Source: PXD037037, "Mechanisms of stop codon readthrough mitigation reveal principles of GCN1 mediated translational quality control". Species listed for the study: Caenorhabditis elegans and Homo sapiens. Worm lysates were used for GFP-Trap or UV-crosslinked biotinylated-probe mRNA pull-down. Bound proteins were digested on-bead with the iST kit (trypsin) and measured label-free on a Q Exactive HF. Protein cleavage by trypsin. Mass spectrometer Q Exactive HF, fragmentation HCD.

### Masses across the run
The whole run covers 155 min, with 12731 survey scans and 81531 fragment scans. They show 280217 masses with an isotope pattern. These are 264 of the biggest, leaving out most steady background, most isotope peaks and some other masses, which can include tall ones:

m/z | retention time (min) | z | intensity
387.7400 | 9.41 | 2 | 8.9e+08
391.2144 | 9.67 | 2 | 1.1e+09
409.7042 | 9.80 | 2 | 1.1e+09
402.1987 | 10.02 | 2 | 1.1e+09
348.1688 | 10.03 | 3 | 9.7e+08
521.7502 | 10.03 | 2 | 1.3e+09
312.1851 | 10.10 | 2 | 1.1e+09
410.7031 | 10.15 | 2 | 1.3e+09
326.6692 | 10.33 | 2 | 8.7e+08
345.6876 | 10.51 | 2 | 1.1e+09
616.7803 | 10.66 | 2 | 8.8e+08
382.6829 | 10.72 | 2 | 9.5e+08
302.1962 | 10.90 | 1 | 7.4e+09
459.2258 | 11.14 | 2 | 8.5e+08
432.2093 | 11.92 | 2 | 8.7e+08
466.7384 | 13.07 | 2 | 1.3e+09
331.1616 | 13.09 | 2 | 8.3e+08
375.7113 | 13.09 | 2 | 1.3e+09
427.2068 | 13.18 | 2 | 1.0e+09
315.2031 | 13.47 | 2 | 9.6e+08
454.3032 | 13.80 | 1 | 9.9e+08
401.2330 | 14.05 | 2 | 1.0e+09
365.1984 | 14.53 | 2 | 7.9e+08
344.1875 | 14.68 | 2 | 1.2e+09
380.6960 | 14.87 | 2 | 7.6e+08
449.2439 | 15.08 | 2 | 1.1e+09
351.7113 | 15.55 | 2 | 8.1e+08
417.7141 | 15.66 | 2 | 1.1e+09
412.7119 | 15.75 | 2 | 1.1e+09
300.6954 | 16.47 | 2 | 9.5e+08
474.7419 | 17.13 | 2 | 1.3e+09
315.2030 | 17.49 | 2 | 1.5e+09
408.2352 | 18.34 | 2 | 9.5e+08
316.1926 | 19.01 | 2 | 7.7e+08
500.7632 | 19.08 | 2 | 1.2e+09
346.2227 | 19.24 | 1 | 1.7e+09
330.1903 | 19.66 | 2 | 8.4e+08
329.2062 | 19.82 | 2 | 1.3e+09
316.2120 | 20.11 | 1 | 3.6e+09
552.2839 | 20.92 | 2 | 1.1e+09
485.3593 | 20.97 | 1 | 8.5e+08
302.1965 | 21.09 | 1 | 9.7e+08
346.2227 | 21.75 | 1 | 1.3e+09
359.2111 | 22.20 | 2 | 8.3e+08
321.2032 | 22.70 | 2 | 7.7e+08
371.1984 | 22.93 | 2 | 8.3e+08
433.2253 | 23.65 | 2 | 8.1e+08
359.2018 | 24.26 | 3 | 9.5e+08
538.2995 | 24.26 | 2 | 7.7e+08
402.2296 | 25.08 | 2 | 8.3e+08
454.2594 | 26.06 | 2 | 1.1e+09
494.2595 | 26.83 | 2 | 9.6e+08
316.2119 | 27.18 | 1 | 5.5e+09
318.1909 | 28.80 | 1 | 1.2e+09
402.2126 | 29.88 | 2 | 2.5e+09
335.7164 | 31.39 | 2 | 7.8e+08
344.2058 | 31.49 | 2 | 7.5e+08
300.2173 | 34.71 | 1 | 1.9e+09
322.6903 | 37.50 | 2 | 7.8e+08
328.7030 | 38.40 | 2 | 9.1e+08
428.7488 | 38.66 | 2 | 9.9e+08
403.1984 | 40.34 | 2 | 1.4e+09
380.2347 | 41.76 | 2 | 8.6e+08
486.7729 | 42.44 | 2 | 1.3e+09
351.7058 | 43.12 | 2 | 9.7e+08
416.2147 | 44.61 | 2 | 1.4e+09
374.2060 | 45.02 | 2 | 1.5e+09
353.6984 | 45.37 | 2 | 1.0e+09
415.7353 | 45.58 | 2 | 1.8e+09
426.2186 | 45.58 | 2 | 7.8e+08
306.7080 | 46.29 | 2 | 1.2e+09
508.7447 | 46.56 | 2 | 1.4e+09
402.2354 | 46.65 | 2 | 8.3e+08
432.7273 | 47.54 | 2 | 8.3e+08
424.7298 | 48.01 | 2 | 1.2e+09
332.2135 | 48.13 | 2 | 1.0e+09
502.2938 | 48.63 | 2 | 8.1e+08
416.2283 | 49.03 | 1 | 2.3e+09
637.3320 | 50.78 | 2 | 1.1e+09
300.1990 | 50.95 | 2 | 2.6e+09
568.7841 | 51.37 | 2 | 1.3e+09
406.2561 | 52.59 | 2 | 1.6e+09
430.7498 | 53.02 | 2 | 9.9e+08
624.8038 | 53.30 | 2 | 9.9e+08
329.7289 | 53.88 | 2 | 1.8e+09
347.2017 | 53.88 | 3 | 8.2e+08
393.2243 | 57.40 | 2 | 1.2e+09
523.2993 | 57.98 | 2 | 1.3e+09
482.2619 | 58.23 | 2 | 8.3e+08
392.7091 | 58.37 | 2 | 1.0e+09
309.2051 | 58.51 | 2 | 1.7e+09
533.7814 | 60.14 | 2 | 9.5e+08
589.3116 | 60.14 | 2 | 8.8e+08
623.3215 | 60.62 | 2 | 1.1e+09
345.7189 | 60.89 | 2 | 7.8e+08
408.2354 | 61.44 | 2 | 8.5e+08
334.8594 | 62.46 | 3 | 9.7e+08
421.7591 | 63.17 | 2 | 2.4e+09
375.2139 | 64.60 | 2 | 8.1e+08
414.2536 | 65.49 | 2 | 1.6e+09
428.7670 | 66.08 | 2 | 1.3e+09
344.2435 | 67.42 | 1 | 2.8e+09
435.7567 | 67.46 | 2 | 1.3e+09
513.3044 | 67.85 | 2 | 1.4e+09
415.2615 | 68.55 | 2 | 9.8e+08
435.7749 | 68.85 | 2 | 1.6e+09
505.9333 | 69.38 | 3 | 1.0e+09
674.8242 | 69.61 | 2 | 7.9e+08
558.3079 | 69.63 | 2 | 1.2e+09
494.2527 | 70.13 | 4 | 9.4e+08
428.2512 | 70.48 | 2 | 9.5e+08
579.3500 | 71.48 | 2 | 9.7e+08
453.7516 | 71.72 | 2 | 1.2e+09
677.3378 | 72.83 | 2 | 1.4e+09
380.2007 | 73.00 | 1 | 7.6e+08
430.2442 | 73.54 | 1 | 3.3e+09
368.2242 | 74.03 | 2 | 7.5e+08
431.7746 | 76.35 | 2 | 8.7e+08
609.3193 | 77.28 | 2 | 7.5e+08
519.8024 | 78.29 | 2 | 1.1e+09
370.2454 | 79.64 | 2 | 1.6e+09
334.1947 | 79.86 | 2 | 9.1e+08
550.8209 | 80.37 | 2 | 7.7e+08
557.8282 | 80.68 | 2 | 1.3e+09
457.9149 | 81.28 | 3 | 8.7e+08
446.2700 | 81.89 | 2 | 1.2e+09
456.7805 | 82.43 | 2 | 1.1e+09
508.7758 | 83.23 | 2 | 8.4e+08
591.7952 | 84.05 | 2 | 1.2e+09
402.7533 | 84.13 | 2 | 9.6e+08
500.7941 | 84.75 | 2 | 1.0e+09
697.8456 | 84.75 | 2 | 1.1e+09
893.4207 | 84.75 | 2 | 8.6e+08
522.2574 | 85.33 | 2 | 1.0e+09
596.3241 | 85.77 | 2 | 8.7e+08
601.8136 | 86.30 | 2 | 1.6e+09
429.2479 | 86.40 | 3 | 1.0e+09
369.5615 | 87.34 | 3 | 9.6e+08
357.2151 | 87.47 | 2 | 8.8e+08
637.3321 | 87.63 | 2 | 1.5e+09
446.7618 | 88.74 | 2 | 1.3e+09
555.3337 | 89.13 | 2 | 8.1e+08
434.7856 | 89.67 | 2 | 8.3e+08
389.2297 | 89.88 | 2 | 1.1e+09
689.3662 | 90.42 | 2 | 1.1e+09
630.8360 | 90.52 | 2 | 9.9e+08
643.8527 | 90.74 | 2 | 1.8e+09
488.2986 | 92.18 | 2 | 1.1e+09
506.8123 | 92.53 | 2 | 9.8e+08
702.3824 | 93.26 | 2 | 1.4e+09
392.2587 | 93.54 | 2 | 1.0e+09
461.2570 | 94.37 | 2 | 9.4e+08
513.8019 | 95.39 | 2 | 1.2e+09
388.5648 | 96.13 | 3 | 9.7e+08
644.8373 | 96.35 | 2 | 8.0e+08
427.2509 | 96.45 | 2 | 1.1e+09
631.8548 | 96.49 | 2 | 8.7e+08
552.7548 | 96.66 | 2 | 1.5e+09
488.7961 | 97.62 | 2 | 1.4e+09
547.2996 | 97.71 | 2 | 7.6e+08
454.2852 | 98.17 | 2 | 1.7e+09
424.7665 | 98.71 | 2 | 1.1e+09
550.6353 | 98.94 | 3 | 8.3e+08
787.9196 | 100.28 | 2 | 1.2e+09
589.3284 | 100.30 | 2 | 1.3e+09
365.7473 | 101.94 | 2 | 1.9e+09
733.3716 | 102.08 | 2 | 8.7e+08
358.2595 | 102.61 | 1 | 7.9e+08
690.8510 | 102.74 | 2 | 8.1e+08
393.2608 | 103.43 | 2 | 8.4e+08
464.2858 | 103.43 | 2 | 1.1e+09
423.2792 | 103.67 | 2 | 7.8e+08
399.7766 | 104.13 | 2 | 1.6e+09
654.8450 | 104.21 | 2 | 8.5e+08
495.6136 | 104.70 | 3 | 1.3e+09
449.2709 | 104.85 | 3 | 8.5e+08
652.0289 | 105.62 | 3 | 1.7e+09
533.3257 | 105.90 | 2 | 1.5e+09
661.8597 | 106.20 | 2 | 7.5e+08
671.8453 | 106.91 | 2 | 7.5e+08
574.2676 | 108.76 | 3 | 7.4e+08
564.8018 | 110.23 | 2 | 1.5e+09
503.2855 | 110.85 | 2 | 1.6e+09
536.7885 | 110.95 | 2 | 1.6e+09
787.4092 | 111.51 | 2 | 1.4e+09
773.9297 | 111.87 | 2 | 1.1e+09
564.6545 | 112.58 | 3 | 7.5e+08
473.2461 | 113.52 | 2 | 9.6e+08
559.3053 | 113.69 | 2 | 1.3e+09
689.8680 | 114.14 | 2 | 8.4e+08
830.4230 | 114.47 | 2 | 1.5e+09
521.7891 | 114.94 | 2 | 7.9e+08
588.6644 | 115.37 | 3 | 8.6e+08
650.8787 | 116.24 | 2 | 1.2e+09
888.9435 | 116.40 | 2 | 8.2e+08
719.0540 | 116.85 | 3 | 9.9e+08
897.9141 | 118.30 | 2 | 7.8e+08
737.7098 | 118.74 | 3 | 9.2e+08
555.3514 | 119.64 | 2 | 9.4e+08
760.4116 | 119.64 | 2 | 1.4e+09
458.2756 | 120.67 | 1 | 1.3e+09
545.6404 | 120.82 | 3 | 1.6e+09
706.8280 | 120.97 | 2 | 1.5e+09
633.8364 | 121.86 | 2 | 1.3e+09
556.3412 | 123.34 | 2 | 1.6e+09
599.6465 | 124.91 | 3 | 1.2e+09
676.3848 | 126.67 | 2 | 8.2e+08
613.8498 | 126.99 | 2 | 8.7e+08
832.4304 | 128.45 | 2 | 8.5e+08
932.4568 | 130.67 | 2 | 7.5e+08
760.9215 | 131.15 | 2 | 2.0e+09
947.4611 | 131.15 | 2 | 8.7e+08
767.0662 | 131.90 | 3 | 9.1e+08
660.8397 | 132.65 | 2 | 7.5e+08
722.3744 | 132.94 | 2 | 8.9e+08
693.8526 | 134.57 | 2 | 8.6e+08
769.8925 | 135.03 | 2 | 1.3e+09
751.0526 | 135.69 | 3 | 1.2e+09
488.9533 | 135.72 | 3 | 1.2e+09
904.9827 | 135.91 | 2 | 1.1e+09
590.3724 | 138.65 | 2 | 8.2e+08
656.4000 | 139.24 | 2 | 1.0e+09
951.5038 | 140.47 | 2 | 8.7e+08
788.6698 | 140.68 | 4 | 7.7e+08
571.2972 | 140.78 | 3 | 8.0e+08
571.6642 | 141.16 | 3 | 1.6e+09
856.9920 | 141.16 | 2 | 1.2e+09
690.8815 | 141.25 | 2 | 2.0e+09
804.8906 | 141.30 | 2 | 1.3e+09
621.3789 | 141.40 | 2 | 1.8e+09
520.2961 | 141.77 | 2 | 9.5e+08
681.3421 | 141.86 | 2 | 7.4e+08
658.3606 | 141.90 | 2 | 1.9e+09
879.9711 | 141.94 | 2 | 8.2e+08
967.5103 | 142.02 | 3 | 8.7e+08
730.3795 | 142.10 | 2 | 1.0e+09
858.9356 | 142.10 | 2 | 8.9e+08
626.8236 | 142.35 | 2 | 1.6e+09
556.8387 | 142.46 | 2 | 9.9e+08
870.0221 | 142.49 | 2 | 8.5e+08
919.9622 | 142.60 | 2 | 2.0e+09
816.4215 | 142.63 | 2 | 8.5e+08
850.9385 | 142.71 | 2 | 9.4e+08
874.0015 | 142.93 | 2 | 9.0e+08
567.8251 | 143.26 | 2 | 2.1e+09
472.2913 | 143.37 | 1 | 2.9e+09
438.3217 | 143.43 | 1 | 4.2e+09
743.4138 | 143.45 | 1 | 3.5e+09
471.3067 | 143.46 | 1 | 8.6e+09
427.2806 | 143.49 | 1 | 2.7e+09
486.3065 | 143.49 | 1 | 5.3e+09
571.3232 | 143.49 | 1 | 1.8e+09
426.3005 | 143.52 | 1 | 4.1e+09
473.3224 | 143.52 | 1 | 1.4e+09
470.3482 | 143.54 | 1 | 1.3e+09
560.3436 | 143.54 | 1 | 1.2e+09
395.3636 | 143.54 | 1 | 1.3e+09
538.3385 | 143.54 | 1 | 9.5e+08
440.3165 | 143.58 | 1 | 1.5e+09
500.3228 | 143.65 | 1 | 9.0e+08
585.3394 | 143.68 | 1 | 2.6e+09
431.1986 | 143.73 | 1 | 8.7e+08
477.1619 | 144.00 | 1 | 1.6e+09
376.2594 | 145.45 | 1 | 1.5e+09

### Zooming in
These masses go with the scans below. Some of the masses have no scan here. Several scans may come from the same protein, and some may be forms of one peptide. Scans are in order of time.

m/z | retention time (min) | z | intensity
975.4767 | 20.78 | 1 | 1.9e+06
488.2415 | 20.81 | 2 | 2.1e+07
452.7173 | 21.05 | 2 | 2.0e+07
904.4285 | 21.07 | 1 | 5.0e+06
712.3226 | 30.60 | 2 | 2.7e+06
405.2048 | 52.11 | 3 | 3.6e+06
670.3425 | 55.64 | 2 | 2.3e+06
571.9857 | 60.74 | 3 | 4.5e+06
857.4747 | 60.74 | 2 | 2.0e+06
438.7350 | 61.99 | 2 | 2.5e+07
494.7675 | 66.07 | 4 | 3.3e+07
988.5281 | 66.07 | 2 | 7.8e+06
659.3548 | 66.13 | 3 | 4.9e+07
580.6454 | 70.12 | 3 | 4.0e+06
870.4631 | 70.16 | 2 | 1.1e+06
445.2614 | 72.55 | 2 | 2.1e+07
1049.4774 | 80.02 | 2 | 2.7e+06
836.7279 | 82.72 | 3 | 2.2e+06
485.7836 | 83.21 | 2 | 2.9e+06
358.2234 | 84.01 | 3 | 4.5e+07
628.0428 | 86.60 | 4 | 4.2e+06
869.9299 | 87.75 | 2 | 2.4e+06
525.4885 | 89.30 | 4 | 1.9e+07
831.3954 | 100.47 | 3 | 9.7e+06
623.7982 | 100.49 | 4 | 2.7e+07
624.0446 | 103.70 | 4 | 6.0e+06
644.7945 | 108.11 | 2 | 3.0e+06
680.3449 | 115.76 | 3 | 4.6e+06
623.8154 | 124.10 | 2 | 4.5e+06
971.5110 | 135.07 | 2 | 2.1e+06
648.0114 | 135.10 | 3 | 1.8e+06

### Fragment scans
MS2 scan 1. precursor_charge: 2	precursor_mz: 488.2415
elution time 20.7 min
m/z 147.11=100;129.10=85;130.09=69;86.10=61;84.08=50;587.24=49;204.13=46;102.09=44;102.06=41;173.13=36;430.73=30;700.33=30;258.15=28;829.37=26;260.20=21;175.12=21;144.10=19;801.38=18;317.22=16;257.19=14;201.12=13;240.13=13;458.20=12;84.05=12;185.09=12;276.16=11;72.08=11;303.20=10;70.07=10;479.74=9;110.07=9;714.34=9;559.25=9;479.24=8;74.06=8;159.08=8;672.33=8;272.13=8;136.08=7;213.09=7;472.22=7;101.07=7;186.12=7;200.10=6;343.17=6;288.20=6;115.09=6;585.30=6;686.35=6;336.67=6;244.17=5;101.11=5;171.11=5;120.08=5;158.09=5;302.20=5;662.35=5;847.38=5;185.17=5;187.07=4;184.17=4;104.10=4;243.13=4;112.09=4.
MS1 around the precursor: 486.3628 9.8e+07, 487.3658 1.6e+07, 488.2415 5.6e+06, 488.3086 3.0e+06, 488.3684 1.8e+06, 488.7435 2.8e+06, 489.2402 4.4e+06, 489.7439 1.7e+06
What each peak is: 84.05 (imm E-H2O) | 84.08 (imm K-NH3) | 86.10 (imm L/I) | 101.11 (imm K) | 102.06 (imm E) | 112.09 (imm R-NH3) | 129.10 (y1-H2O) | 130.09 (y1-NH3) | 147.11 (y1) | 159.08 (a2) | 187.07 (b2) | 258.15 (y2-H2O) | 276.16 (y2) | 343.17 (b3) | 430.73 (y7^2) | 458.20 (b4) | 472.22 (int. ARDE) | 479.24 (prec-H2O^2) | 479.74 (prec-H2O^2+i) | 559.25 (a5) | 587.24 (b5) | 672.33 (a6) | 700.33 (b6) | 801.38 (a7) | 829.37 (b7)
ID: DARDELEK
ID confidence: 99%
Runners-up: none in contention

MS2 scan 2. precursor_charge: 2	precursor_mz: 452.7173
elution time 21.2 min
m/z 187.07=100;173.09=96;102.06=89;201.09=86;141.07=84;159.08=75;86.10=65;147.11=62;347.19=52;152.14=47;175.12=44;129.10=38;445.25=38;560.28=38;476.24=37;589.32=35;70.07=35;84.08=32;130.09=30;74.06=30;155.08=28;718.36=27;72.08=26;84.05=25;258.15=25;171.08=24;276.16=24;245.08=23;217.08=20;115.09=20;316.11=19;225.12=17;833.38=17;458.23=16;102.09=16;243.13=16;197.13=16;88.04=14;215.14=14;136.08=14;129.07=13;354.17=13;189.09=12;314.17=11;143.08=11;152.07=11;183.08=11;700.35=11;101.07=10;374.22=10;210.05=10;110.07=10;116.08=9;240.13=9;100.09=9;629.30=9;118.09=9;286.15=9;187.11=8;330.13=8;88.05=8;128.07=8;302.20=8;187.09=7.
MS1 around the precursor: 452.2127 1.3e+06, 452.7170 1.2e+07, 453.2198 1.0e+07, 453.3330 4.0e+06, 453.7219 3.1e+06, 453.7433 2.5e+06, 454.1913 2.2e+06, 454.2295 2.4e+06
What each peak is: 84.05 (imm E-H2O) | 84.08 (imm K-NH3) | 86.10 (imm L/I) | 88.04 (imm D) | 102.06 (imm E) | 129.10 (y1-H2O) | 130.09 (y1-NH3) | 147.11 (y1) | 159.08 (a2) | 187.07 (b2) | 258.15 (y2-H2O) | 276.16 (y2) | 314.17 (int. LEA) | 316.11 (b3) | 330.13 (int. EAE) | 347.19 (y3) | 458.23 (y4-H2O) | 476.24 (y4) | 589.32 (y5) | 700.35 (y6-H2O) | 718.36 (y6) | 833.38 (y7)
ID: ADELEAEK
ID confidence: 99%
Runners-up: none in contention

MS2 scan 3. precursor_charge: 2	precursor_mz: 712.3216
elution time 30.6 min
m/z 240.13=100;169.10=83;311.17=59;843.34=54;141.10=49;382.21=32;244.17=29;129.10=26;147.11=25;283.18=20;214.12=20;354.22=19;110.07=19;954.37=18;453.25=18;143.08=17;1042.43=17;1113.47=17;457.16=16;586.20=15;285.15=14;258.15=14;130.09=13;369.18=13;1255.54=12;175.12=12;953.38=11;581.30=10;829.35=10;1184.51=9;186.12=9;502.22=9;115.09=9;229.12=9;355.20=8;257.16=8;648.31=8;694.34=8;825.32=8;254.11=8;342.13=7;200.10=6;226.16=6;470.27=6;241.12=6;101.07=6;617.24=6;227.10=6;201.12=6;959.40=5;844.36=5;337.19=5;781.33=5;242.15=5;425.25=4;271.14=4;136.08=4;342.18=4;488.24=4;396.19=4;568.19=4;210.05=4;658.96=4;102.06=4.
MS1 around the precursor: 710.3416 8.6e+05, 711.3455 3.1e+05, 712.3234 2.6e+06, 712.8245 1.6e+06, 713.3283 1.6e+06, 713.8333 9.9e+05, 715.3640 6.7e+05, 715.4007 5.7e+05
What each peak is: no assignments
ID: unknown

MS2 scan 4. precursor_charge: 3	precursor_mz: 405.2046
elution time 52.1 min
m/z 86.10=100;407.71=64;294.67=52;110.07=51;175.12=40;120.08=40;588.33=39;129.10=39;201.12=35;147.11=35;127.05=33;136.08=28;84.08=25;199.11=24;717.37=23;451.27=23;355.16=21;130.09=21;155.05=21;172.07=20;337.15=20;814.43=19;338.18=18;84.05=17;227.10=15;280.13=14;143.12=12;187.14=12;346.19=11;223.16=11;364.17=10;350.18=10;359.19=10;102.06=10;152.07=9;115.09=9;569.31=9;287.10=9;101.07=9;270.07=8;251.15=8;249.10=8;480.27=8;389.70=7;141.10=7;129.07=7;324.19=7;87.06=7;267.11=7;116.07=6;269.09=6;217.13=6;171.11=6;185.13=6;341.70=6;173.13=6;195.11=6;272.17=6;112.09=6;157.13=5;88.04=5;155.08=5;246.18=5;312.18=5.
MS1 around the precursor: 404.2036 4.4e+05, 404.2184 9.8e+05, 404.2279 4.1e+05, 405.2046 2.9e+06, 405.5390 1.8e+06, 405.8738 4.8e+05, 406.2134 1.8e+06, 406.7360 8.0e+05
What each peak is: 84.05 (imm E-H2O) | 86.10 (imm L/I) | 87.06 (imm N) | 88.04 (imm D) | 102.06 (imm E) | 110.07 (imm H) | 112.09 (imm R-NH3) | 136.08 (imm Y) | 155.05 (b2-NH3) | 172.07 (b2) | 175.12 (y1) | 199.11 (int. PE-CO) | 223.16 (int. HI-CO) | 227.10 (int. PE) | 249.10 (int. EH-H2O) | 251.15 (int. HI) | 267.11 (int. EH) | 269.09 (b3-H2O) | 270.07 (b3-NH3) | 287.10 (b3) | 294.67 (y4^2) | 338.18 (y2) | 350.18 (y5-H2O^2) | 359.19 (y5^2) | 407.71 (y6^2) | 451.27 (y3) | 588.33 (y4) | 717.37 (y5) | 814.43 (y6)
ID: GNDIPEHIYR
ID confidence: 99%
Runners-up: none in contention

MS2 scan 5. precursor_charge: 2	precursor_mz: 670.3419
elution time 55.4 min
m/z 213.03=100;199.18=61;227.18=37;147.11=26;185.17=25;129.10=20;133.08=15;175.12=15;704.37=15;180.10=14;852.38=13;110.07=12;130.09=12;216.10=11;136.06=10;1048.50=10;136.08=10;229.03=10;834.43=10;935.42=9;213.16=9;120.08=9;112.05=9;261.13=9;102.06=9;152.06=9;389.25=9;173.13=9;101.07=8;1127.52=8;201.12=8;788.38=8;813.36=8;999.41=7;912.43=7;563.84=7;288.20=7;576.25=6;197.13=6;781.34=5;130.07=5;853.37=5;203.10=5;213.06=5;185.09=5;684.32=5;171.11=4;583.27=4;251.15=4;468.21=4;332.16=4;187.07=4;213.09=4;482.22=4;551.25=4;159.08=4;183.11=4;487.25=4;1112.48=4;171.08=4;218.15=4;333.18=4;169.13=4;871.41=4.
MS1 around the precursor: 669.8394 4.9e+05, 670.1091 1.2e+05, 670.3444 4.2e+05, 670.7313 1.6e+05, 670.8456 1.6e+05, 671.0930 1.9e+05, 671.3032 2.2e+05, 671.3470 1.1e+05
What each peak is: 101.07 (imm Q) | 102.06 (imm E) | 129.10 (y1-H2O) | 130.09 (y1-NH3) | 136.08 (imm Y) | 147.11 (y1) | 185.17 (a2) | 213.16 (b2) | 482.22 (y4) | 583.27 (y5) | 684.32 (y6) | 813.36 (y7) | 912.43 (y8) | 1127.52 (y10)
ID: LVSQVETTYGDK
ID confidence: 99%
Runners-up: none in contention

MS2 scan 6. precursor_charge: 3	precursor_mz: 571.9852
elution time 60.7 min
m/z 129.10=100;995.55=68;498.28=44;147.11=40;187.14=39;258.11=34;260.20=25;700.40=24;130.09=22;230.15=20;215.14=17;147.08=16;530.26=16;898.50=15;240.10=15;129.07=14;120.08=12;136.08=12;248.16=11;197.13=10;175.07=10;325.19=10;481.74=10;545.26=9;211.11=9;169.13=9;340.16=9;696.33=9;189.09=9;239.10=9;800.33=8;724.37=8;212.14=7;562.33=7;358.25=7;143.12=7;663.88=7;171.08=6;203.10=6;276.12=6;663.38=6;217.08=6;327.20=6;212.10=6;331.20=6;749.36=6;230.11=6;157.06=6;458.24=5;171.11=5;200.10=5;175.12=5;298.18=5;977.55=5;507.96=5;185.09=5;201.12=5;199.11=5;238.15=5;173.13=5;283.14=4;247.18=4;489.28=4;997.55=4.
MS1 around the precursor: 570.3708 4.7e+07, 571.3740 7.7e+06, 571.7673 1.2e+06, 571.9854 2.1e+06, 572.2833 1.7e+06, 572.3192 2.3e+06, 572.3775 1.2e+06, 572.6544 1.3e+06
What each peak is: 129.10 (y1-H2O) | 130.09 (y1-NH3) | 147.08 (a2) | 147.11 (y1) | 157.06 (b2-H2O) | 171.08 (int. ST-H2O) | 171.11 (int. PT-CO) | 175.07 (b2) | 185.09 (int. TT-H2O) | 187.14 (int. TI-CO) | 189.09 (int. ST) | 197.13 (int. TI-H2O) | 199.11 (int. PT) | 203.10 (int. TT) | 212.10 (int. PN) | 215.14 (int. TI) | 230.15 (y2-H2O) | 248.16 (y2) | 258.11 (b3-H2O) | 276.12 (b3) | 327.20 (int. TKP) | 331.20 (int. TTK) | 340.16 (int. PNQ) | 498.28 (y9^2) | 562.33 (y10^2) | 663.38 (y12^2) | 663.88 (y12^2+i) | 700.40 (y6) | 898.50 (y8) | 977.55 (y9-H2O) | 995.55 (y9)
ID: SSTITTKPPTPNQITK
ID confidence: 99%
Runners-up: none in contention

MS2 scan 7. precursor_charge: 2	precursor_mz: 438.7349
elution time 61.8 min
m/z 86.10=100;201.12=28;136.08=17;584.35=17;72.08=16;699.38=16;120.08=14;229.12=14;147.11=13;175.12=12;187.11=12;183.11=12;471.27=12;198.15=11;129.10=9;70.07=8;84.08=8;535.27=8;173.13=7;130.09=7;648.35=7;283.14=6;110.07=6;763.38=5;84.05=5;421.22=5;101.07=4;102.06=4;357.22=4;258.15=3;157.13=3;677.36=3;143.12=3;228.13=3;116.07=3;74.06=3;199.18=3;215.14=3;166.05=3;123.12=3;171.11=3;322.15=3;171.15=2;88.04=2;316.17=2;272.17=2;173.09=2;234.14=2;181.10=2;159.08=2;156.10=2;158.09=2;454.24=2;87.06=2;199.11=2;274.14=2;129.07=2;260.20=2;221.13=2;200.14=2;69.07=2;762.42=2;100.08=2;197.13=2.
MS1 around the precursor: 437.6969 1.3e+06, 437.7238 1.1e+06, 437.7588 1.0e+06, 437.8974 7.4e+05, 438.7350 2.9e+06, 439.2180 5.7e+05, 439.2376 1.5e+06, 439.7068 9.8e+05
What each peak is: 72.08 (imm V) | 86.10 (imm L/I) | 87.06 (imm N) | 88.04 (imm D) | 158.09 (y1-NH3) | 175.12 (y1) | 200.14 (int. LN-CO) | 201.12 (a2) | 228.13 (int. LN) | 229.12 (b2) | 258.15 (y2-CH4SO) | 322.15 (y2) | 357.22 (y3-CH4SO) | 421.22 (y3) | 471.27 (y4-CH4SO) | 535.27 (y4) | 584.35 (y5-CH4SO) | 648.35 (y5) | 699.38 (y6-CH4SO) | 763.38 (y6)
ID: LDLNVM[Oxidation]R
ID confidence: 99%
Runners-up: none in contention

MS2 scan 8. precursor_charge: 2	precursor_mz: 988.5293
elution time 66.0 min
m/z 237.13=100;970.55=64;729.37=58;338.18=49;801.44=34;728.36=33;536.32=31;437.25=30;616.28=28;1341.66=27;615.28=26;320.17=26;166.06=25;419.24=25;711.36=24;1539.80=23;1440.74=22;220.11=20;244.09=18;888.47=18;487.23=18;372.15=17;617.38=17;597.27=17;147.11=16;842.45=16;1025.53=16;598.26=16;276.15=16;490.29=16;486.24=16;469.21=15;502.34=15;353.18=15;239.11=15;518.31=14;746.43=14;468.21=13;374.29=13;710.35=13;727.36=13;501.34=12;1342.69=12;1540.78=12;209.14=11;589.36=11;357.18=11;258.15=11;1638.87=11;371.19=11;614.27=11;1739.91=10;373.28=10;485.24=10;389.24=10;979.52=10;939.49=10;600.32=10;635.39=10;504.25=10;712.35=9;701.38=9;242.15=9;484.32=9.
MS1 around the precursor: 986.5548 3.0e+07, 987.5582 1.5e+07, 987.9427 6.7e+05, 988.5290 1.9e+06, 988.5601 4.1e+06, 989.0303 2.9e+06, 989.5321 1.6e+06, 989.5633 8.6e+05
What each peak is: 147.11 (y1) | 209.14 (a2) | 237.13 (b2) | 239.11 (int. HT) | 258.15 (y2-H2O) | 276.15 (y2) | 320.17 (b3-H2O) | 338.18 (b3) | 389.24 (y3) | 419.24 (b4-H2O) | 437.25 (b4) | 490.29 (y4) | 518.31 (b5-H2O) | 536.32 (b5) | 589.36 (y5) | 617.38 (b6-H2O) | 635.39 (b6) | 712.35 (y13-NH3^2) | 801.44 (y7) | 888.47 (y8) | 979.52 (prec-H2O^2) | 1025.53 (y9) | 1341.66 (y12) | 1440.74 (y13) | 1539.80 (y14) | 1638.87 (y15) | 1739.91 (y16)
ID: VHTVVVSTQHSPDVTLEK
ID confidence: 99%
Runners-up: none in contention

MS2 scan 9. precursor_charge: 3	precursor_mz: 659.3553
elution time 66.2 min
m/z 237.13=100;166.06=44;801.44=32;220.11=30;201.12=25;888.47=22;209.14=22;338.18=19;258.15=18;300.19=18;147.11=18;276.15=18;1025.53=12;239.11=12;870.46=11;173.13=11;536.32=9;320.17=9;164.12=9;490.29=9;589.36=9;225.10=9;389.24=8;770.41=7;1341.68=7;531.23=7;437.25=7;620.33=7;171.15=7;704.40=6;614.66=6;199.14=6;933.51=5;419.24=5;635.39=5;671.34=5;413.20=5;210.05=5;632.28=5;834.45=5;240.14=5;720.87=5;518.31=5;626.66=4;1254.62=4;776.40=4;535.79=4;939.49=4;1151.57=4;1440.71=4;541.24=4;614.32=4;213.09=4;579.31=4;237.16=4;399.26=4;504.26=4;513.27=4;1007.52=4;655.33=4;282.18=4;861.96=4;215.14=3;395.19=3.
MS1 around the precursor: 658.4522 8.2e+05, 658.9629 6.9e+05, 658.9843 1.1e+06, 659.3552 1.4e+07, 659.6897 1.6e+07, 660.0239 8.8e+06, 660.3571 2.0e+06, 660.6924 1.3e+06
The same neutral mass as scan 8, at another charge and at about the same time. Shared peaks include scan 8's y2, y3, y4, y5, y7, y8, y9 and y12.
What each peak is: 147.11 (y1) | 171.15 (int. VV-CO) | 173.13 (int. TV-CO) | 199.14 (int. VV) | 201.12 (int. TV) | 209.14 (a2) | 213.09 (int. PD) | 215.14 (int. TL) | 225.10 (int. HS) | 237.13 (b2) | 239.11 (int. HT) | 258.15 (y2-H2O) | 276.15 (y2) | 282.18 (int. TVV-H2O) | 300.19 (int. TVV) | 320.17 (b3-H2O) | 338.18 (b3) | 389.24 (y3) | 399.26 (int. TVVV) | 413.20 (int. PDVT) | 419.24 (b4-H2O) | 437.25 (b4) | 490.29 (y4) | 504.26 (y9-H2O^2) | 513.27 (y9^2) | 518.31 (b5-H2O) | 535.79 (b10-H2O^2) | 536.32 (b5) | 579.31 (b11-H2O^2) | 589.36 (y5) | 635.39 (b6) | 655.33 (int. PDVTLE) | 671.34 (y12^2) | 720.87 (y13^2) | 770.41 (y14^2) | 801.44 (y7) | 861.96 (y16-NH3^2) | 870.46 (y16^2) | 888.47 (y8) | 933.51 (b9-H2O) | 1007.52 (y9-H2O) | 1025.53 (y9) | 1254.62 (y11) | 1341.68 (y12)
ID: VHTVVVSTQHSPDVTLEK
ID confidence: 99%
Runners-up: none in contention

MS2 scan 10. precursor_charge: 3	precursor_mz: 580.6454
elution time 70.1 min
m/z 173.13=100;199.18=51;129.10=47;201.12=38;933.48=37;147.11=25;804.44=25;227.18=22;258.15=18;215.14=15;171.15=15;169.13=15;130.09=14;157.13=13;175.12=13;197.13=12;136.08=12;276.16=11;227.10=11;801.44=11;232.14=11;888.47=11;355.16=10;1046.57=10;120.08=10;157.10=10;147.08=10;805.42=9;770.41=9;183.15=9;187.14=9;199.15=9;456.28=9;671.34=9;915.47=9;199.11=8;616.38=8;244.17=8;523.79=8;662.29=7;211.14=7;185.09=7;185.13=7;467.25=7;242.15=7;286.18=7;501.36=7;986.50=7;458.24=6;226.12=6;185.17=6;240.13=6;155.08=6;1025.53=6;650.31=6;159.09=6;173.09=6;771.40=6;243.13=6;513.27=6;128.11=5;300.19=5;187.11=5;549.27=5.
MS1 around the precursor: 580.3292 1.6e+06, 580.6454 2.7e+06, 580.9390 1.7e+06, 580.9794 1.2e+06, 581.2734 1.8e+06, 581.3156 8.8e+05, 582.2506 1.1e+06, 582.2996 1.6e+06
Against scan 8, the neutral mass is about 236.13 Da lighter. The peaks in common include scan 8's y1, y2, y7, y8 and y9. Shifted by that mass: scan 8's b4 to 201.12 (b2 here), b5 to 300.19 (b3 here).
What each peak is: 129.10 (y1-H2O) | 130.09 (y1-NH3) | 147.11 (y1) | 173.13 (a2) | 201.12 (b2) | 258.15 (y2-H2O) | 276.16 (y2) | 286.18 (y5-H2O^2) | 300.19 (b3) | 513.27 (y9^2) | 671.34 (y12^2) | 770.41 (y14^2) | 801.44 (y7) | 888.47 (y8) | 1025.53 (y9)
ID: TVVVSTQHSPDVTLEK
ID confidence: 99%
Runners-up: none in contention

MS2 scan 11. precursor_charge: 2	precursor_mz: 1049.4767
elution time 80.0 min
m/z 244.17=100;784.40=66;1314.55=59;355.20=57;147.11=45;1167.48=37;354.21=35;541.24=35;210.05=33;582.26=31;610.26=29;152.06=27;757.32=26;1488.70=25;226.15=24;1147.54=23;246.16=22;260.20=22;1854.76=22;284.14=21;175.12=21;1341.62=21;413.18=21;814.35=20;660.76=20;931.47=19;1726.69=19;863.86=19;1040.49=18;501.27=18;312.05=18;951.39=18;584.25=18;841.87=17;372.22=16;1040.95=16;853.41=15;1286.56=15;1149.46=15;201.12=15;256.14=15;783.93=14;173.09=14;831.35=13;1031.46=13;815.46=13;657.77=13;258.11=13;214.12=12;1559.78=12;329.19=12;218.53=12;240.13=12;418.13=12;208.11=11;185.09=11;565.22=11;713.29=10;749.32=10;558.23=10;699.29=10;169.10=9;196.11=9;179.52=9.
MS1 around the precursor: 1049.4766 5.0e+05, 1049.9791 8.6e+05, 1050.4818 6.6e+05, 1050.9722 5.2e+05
What each peak is: 147.11 (y1) | 173.09 (b2) | 226.15 (y2-H2O) | 244.17 (y2) | 256.14 (int. PW-CO) | 258.11 (int. EQ) | 284.14 (int. PW) | 354.21 (y3-H2O) | 355.20 (y3-NH3) | 372.22 (y3) | 413.18 (int. PWE) | 501.27 (y4) | 541.24 (int. PWEQ) | 582.26 (a6) | 584.25 (b11^2) | 610.26 (b6) | 657.77 (b12^2) | 757.32 (b7) | 784.40 (y6) | 814.35 (b8) | 863.86 (b15^2) | 931.47 (y7) | 951.39 (b9) | 1040.95 (prec-NH3^2) | 1147.54 (y9) | 1149.46 (b11-H2O) | 1167.48 (b11) | 1286.56 (a12) | 1314.55 (b12) | 1341.62 (y11) | 1488.70 (y12) | 1726.69 (b15) | 1854.76 (b16)
ID: TAENGHFGHSEFPWEQPK
ID confidence: 99%
Runners-up: none in contention

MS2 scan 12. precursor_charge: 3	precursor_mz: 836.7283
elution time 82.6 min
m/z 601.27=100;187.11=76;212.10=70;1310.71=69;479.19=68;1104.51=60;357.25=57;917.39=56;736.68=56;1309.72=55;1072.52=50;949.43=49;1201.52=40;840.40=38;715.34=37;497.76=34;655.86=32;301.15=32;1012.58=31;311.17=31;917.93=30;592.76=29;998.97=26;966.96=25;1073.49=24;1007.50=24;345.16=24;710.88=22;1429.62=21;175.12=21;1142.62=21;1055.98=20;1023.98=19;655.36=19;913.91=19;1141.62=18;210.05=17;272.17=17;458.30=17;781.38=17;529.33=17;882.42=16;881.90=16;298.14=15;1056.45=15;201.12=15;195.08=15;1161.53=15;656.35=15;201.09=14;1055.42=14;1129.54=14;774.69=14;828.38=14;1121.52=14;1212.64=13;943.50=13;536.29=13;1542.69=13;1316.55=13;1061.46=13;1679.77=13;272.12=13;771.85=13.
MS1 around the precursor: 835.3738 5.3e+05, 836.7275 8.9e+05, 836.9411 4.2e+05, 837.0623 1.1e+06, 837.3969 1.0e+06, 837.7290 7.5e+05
What each peak is: 187.11 (b2) | 301.15 (b3) | 311.17 (int. VNP) | 479.19 (y4) | 592.76 (y10-NH3^2) | 601.27 (y10^2) | 736.68 (y19^3) | 771.85 (y13^2) | 774.69 (y20^3) | 840.40 (y14^2) | 913.91 (y15^2) | 949.43 (y16^2) | 966.96 (y17-CH4SO^2) | 998.97 (y17^2) | 1023.98 (y18-CH4SO^2) | 1055.98 (y18^2) | 1056.45 (y9-NH3) | 1072.52 (y19-CH4SO^2) | 1104.51 (y19^2) | 1129.54 (y20-CH4SO^2) | 1161.53 (y20^2) | 1201.52 (y10) | 1316.55 (y11) | 1429.62 (y12) | 1679.77 (y14)
ID: SVNPNVAM[Oxidation]HLIDQRPPEDC[Carbamidomethyl]GDK
ID confidence: 99%
Runners-up: none in contention

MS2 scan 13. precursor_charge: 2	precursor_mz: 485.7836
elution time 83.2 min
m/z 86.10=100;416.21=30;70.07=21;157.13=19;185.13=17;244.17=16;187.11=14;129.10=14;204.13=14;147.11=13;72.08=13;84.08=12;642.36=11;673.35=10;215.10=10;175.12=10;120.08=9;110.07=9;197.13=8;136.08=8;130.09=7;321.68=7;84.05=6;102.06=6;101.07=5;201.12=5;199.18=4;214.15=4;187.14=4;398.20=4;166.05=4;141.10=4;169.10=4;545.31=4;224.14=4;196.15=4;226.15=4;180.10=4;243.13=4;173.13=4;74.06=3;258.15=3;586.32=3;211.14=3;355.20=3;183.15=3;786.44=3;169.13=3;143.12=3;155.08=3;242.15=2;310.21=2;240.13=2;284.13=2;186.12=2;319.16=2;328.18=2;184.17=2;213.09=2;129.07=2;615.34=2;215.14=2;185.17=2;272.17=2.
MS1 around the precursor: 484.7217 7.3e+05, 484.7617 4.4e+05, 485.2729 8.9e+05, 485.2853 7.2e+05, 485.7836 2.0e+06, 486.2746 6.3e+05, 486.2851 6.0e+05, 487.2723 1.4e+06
What each peak is: 70.07 (imm P) | 84.08 (imm K-NH3) | 86.10 (imm L/I) | 129.10 (y1-H2O) | 130.09 (y1-NH3) | 147.11 (y1) | 157.13 (a2) | 173.13 (int. IS-CO) | 183.15 (int. IP-CO) | 185.13 (b2) | 186.12 (y2-H2O) | 187.11 (y2-NH3) | 201.12 (int. IS) | 204.13 (y2) | 211.14 (int. IP) | 213.09 (int. PD) | 240.13 (int. ISG-H2O) | 258.15 (int. ISG) | 319.16 (y3) | 328.18 (y7-H2O^2) | 355.20 (int. SGIP) | 398.20 (y4-H2O) | 416.21 (y4) | 586.32 (y6) | 673.35 (y7) | 786.44 (y8)
ID: LAISGIPDGK
ID confidence: 99%
Runners-up: none in contention

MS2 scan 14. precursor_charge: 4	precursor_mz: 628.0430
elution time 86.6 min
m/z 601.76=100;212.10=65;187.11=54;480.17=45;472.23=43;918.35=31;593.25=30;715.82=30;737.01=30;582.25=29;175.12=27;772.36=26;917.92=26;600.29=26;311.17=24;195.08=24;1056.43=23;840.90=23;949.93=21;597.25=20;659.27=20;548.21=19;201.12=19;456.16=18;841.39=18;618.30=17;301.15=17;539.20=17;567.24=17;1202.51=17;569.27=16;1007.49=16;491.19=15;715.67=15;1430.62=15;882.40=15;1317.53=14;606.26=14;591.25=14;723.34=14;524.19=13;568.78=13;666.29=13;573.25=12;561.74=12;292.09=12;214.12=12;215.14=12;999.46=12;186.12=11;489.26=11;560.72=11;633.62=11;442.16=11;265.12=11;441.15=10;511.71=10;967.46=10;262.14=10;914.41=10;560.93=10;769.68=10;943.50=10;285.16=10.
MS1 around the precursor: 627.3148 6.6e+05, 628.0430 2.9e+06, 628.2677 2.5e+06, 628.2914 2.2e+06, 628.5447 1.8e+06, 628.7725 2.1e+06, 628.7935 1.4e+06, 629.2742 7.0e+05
What each peak is: no assignments
ID: none found

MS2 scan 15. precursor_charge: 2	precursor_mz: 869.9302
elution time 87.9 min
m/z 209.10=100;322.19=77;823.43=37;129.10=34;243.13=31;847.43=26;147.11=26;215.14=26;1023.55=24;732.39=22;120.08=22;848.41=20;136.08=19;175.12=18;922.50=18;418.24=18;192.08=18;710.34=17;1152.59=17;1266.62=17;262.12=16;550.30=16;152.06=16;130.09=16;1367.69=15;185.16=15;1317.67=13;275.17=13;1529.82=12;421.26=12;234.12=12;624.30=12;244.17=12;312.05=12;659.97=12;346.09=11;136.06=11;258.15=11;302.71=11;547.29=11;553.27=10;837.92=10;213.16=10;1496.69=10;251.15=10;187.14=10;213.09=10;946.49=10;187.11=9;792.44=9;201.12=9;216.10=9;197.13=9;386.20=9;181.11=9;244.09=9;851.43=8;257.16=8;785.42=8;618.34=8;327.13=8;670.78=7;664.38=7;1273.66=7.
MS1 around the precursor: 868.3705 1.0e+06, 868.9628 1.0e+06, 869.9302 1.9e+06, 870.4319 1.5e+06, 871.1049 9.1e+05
What each peak is: 136.08 (imm Y) | 175.12 (y1) | 215.14 (a2) | 243.13 (b2) | 257.16 (y2-NH3) | 418.24 (y4) | 547.29 (y5) | 710.34 (y6) | 823.43 (y7) | 922.50 (y8) | 1023.55 (y9) | 1152.59 (y10) | 1266.62 (y11) | 1367.69 (y12) | 1496.69 (y13)
ID: LEETNETVLYEGSVR
ID confidence: 99%
Runners-up: none in contention

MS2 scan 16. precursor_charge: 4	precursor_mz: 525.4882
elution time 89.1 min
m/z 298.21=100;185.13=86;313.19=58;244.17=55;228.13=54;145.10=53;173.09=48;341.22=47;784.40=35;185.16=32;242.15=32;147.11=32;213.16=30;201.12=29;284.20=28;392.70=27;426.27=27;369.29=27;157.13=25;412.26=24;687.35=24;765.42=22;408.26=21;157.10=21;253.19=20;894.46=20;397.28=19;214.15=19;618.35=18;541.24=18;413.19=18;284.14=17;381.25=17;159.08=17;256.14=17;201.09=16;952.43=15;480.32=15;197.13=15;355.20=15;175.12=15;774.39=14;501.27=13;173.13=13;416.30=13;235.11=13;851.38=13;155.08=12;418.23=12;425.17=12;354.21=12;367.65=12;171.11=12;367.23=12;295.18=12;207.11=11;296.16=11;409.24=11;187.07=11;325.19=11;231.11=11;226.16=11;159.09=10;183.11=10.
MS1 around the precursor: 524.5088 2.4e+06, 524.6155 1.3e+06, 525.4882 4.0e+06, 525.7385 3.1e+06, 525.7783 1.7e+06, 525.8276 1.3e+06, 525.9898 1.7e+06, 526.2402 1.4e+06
Against scan 11, the neutral mass is about 0.98 Da heavier. The peaks in common include scan 11's b2, y1, y2, y4 and y6.
What each peak is: 145.10 (a2) | 147.11 (y1) | 155.08 (b2-H2O) | 159.09 (imm W) | 173.09 (b2) | 226.16 (y2-H2O) | 244.17 (y2) | 354.21 (y3-H2O) | 355.20 (y3-NH3) | 392.70 (y6^2) | 501.27 (y4) | 541.24 (int. PWEQ) | 687.35 (y5) | 784.40 (y6)
ID: TAEN[Deamidated]GHFGHSEFPWEQPK
ID confidence: 80%
Runners-up: none of these - 20%

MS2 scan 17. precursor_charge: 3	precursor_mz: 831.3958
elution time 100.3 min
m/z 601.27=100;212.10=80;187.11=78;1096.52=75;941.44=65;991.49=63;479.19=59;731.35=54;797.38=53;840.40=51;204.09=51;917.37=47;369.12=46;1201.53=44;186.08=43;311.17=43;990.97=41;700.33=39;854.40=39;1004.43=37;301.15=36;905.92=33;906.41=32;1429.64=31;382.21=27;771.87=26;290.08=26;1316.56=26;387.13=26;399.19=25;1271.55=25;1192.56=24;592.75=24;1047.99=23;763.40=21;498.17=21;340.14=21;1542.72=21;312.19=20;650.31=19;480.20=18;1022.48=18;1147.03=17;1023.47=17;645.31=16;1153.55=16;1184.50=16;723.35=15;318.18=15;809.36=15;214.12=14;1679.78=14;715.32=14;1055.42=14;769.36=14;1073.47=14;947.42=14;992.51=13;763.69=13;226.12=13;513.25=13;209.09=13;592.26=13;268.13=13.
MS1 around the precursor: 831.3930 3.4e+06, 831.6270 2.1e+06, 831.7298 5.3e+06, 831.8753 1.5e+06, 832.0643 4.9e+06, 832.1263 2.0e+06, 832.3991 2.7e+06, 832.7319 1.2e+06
Compared with scan 12, the neutral mass is about 16.00 Da lighter. Recurring here: scan 12's y4, y10, y10^2, y11, y12, y13^2, y14 and y14^2. Shifted by that mass, divided by the ion's charge: that scan's y15^2 to 905.92, y16^2 to 941.44, y17^2 to 990.97, y18^2 to 1047.99, y19^2 to 1096.52.
What each peak is: 187.11 (b2) | 212.10 (int. NP) | 214.12 (int. VN) | 301.15 (b3) | 311.17 (int. VNP) | 340.14 (int. AMH) | 382.21 (int. PNVA) | 479.19 (y4) | 513.25 (int. PNVAM) | 592.26 (y10-H2O^2) | 592.75 (y10-NH3^2) | 601.27 (y10^2) | 650.31 (int. PNVAMH) | 715.32 (y12^2) | 731.35 (y19^3) | 769.36 (y20^3) | 771.87 (y13^2) | 840.40 (y14^2) | 905.92 (y15^2) | 917.37 (y8) | 941.44 (y16^2) | 990.97 (y17^2) | 1047.99 (y18^2) | 1073.47 (y9) | 1096.52 (y19^2) | 1153.55 (y20^2) | 1184.50 (y10-NH3) | 1201.53 (y10) | 1316.56 (y11) | 1429.64 (y12) | 1542.72 (y13) | 1679.78 (y14)
ID: SVNPNVAMHLIDQRPPEDC[Carbamidomethyl]GDK
ID confidence: 99%
Runners-up: none in contention

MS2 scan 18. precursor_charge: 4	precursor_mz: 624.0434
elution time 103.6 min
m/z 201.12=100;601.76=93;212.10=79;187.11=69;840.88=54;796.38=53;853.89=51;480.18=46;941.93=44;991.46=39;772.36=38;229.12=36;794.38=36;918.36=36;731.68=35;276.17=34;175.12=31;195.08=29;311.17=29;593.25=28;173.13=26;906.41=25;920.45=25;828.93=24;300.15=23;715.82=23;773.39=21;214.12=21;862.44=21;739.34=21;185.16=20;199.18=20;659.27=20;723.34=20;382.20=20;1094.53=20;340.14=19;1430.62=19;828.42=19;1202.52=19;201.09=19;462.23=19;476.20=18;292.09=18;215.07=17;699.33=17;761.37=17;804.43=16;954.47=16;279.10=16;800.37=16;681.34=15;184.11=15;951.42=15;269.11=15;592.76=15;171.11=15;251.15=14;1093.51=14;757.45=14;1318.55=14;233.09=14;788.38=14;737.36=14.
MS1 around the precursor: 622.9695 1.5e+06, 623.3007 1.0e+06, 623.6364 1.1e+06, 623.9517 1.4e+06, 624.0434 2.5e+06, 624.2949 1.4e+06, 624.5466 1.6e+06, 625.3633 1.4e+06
What each peak is: no assignments
ID: unidentified

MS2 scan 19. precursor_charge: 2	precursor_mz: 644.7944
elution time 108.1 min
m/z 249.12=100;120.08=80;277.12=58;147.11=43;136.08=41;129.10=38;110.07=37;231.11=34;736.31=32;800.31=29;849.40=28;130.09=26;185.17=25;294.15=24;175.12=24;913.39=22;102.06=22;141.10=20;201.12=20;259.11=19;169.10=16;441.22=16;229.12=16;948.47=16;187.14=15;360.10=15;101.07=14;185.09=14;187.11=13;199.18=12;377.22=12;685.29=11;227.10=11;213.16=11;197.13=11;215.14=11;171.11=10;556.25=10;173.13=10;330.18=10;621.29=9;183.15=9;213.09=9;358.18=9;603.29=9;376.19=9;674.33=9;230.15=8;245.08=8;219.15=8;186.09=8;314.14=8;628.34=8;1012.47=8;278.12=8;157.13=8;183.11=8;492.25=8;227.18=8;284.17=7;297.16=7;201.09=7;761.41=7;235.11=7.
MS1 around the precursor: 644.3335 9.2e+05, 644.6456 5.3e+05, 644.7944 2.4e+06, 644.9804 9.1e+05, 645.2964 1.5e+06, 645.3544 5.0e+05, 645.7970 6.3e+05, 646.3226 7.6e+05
What each peak is: 102.06 (a1) | 120.08 (imm F) | 129.10 (y1-H2O) | 130.09 (y1-NH3) | 147.11 (y1) | 185.17 (int. VI-CO) | 201.12 (int. ID-CO) | 213.16 (int. VI) | 229.12 (int. ID) | 230.15 (y2-CH4SO) | 245.08 (int. DE) | 249.12 (a2) | 259.11 (b2-H2O) | 277.12 (b2) | 294.15 (y2) | 358.18 (b3-H2O) | 360.10 (int. DED) | 376.19 (b3) | 377.22 (y3-CH4SO) | 441.22 (y3) | 492.25 (y4-CH4SO) | 556.25 (y4) | 621.29 (y5-CH4SO) | 685.29 (y5) | 736.31 (y6-CH4SO) | 800.31 (y6) | 849.40 (y7-CH4SO) | 913.39 (y7) | 948.47 (y8-CH4SO) | 1012.47 (y8)
ID: EFVIDEDFM[Oxidation]K
ID confidence: 99%
Runners-up: none in contention

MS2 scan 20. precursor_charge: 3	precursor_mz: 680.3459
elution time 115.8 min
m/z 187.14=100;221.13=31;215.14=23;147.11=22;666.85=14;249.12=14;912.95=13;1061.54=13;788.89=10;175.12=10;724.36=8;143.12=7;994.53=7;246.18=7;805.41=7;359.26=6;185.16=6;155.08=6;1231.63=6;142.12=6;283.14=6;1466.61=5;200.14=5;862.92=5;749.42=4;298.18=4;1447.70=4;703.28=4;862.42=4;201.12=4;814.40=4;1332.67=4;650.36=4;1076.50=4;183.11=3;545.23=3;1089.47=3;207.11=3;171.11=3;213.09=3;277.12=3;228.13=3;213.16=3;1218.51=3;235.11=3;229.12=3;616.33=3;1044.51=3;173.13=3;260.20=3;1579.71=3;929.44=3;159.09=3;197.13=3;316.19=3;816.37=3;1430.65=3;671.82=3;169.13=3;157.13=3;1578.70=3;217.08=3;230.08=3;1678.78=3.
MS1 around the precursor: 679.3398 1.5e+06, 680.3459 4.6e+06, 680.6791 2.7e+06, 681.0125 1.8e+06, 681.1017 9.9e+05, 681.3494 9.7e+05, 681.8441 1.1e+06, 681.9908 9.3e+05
What each peak is: 143.12 (int. GI-CO) | 147.11 (y1) | 171.11 (int. GI) | 185.16 (int. LV-CO) | 187.14 (a2) | 197.13 (b2-H2O) | 201.12 (int. DL-CO) | 213.16 (int. LV) | 215.14 (b2) | 217.08 (int. DT) | 221.13 (int. TF-CO) | 228.13 (int. GIG) | 229.12 (int. DL) | 246.18 (y2) | 249.12 (int. TF) | 277.12 (int. FE) | 298.18 (b3-H2O) | 316.19 (b3) | 359.26 (y3) | 616.33 (y11^2) | 666.85 (y12^2) | 724.36 (y13^2) | 788.89 (y14^2) | 862.42 (y15^2) | 862.92 (y15^2+i) | 912.95 (y16^2) | 1044.51 (y9-NH3) | 1061.54 (y9) | 1231.63 (y11) | 1447.70 (y13)
ID: TITFEDTGIGMNREDLVK
ID confidence: 99%
Runners-up: none in contention

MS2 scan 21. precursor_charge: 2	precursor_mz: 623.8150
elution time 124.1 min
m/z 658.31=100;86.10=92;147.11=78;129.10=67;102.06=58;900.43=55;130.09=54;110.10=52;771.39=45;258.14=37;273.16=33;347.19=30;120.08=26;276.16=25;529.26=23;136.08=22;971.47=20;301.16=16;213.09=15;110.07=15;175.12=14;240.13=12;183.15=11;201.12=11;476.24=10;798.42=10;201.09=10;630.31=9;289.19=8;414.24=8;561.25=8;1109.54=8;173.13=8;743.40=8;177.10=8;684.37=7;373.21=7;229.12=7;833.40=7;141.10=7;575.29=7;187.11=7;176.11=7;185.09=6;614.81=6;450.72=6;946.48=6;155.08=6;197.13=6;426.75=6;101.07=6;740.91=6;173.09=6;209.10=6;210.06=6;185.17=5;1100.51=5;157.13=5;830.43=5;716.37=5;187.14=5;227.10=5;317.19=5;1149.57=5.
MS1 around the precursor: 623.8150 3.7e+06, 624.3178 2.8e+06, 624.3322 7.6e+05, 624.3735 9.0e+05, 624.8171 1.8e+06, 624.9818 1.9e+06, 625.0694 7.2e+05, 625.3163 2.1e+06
Against scan 2, this peptide measures about 342.20 Da heavier. The peaks in common include that scan's y1, y2, y3, y4 and y7. Moved by the same mass: scan 2's b2 to 529.26 (b5 here), b3 to 658.31 (b6 here).
What each peak is: 86.10 (imm L/I) | 102.06 (imm E) | 129.10 (y1-H2O) | 130.09 (y1-NH3) | 147.11 (y1) | 173.09 (int. EA-CO) | 187.11 (a2) | 201.09 (int. EA) | 258.14 (y2-H2O) | 276.16 (y2) | 347.19 (y3) | 414.24 (b4) | 450.72 (b8^2) | 476.24 (y4) | 529.26 (b5) | 614.81 (prec-H2O^2) | 630.31 (a6) | 658.31 (b6) | 743.40 (a7) | 771.39 (b7) | 833.40 (y7) | 900.43 (b8) | 971.47 (b9) | 1100.51 (b10)
ID: VDKADELEAEK
ID confidence: 99%
Runners-up: none in contention

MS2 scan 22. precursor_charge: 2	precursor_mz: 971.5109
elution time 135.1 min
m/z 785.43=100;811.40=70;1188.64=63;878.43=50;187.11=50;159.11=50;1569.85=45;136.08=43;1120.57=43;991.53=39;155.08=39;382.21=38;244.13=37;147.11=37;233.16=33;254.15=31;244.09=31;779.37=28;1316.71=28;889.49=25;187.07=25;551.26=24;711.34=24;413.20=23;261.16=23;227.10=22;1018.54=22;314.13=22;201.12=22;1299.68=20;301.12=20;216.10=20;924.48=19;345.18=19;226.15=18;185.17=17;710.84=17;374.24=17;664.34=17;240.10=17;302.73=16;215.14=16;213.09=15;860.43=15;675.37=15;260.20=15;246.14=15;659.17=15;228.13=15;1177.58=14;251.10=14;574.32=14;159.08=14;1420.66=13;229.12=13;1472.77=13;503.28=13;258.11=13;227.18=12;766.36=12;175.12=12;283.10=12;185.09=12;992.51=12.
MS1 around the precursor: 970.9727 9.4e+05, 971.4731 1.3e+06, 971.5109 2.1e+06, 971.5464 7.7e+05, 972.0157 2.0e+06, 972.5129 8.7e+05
What each peak is: 147.11 (y1) | 155.08 (int. PG) | 159.08 (int. GE-CO) | 159.11 (a2) | 187.07 (int. GE) | 187.11 (b2) | 215.14 (int. TL) | 216.10 (int. EN-CO) | 227.10 (int. EP) | 228.13 (int. VQ) | 244.09 (int. EN) | 244.13 (b3) | 254.15 (int. PGV) | 260.20 (y2) | 374.24 (y3) | 382.21 (int. PGVQ) | 503.28 (y4) | 574.32 (y5) | 675.37 (y6) | 785.43 (y15^2) | 811.40 (b9) | 889.49 (y8) | 924.48 (b10) | 1018.54 (y9) | 1188.64 (y11) | 1299.68 (y12-NH3) | 1316.71 (y12) | 1472.77 (y14) | 1569.85 (y15)
ID: SVGEPGVQGLETLTAENLK
ID confidence: 99%
Runners-up: none in contention

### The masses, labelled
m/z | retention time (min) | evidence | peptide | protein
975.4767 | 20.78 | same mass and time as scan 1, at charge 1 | DARDELEK | DUF148 domain-containing protein (Q65XX4)
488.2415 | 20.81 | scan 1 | DARDELEK | DUF148 domain-containing protein (Q65XX4)
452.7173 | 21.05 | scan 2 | ADELEAEK | DUF148 domain-containing protein (Q65XX4)
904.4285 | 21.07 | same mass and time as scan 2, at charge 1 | ADELEAEK | DUF148 domain-containing protein (Q65XX4)
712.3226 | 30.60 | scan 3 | unknown | -
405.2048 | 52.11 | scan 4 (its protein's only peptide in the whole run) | GNDIPEHIYR | ZK632.11 (rests on one peptide)
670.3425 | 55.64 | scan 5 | LVSQVETTYGDK | VWFA domain-containing protein (O76836)
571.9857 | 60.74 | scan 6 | SSTITTKPPTPNQITK | nduf-6
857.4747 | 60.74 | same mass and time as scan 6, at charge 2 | SSTITTKPPTPNQITK | nduf-6
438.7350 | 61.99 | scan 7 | LDLNVM[Oxidation]R | DUF148 domain-containing protein (Q65XX4)
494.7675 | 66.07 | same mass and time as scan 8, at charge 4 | VHTVVVSTQHSPDVTLEK | sams-1
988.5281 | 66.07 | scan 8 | VHTVVVSTQHSPDVTLEK | sams-1
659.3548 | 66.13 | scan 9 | VHTVVVSTQHSPDVTLEK | sams-1
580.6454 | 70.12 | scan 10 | TVVVSTQHSPDVTLEK | sams-1
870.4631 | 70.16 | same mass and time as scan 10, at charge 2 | TVVVSTQHSPDVTLEK | sams-1
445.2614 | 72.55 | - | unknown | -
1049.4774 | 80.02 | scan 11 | TAENGHFGHSEFPWEQPK | sams-1
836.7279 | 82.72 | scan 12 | SVNPNVAM[Oxidation]HLIDQRPPEDC[Carbamidomethyl]GDK | nduf-6
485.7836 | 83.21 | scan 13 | LAISGIPDGK | Nuclear export mediator factor NEMF (Q9BKR5)
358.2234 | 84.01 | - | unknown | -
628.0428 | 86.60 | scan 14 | unknown | -
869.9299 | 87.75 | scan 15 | LEETNETVLYEGSVR | Aspartate dehydrogenase domain-containing protein (C0P278)
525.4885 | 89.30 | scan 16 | TAEN[Deamidated]GHFGHSEFPWEQPK (uncertain) | sams-1, if the peptide is right
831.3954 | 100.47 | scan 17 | SVNPNVAMHLIDQRPPEDC[Carbamidomethyl]GDK | nduf-6
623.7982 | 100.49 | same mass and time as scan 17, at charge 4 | SVNPNVAMHLIDQRPPEDC[Carbamidomethyl]GDK | nduf-6
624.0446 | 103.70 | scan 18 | unknown | -
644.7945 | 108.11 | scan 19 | EFVIDEDFM[Oxidation]K | rpt-4
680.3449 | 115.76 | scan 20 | TITFEDTGIGMNREDLVK | hsp-75
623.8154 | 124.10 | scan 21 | VDKADELEAEK | DUF148 domain-containing protein (Q65XX4)
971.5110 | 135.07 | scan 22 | SVGEPGVQGLETLTAENLK | Aspartate dehydrogenase domain-containing protein (C0P278)
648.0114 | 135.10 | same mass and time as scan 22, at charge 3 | SVGEPGVQGLETLTAENLK | Aspartate dehydrogenase domain-containing protein (C0P278)

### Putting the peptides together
- Scans 1, 2, 7 and 21: 4 peptides of DUF148 domain-containing protein (CELE_Y47G6A.15, Q65XX4). These scans cover residues 71-81, 112-118 and 153-160 of its 278 residues.
- Scans 6, 12 and 17: 2 peptides of Probable NADH dehydrogenase [ubiquinone] iron-sulfur protein 6, mitochondrial (nduf-6, Q19724). These scans cover residues 19-34 and 65-86 of its 140 residues.
- Scans 8, 9, 10 and 11: 3 peptides of Probable S-adenosylmethionine synthase 1 (sams-1, O17680). These scans cover residues 187-204 and 361-378 of its 403 residues. Scan 16 may belong here too.
- Scans 15 and 22: 2 peptides of Aspartate dehydrogenase domain-containing protein (CELE_F17C8.9, C0P278). These scans cover residues 38-56 and 162-176 of its 271 residues.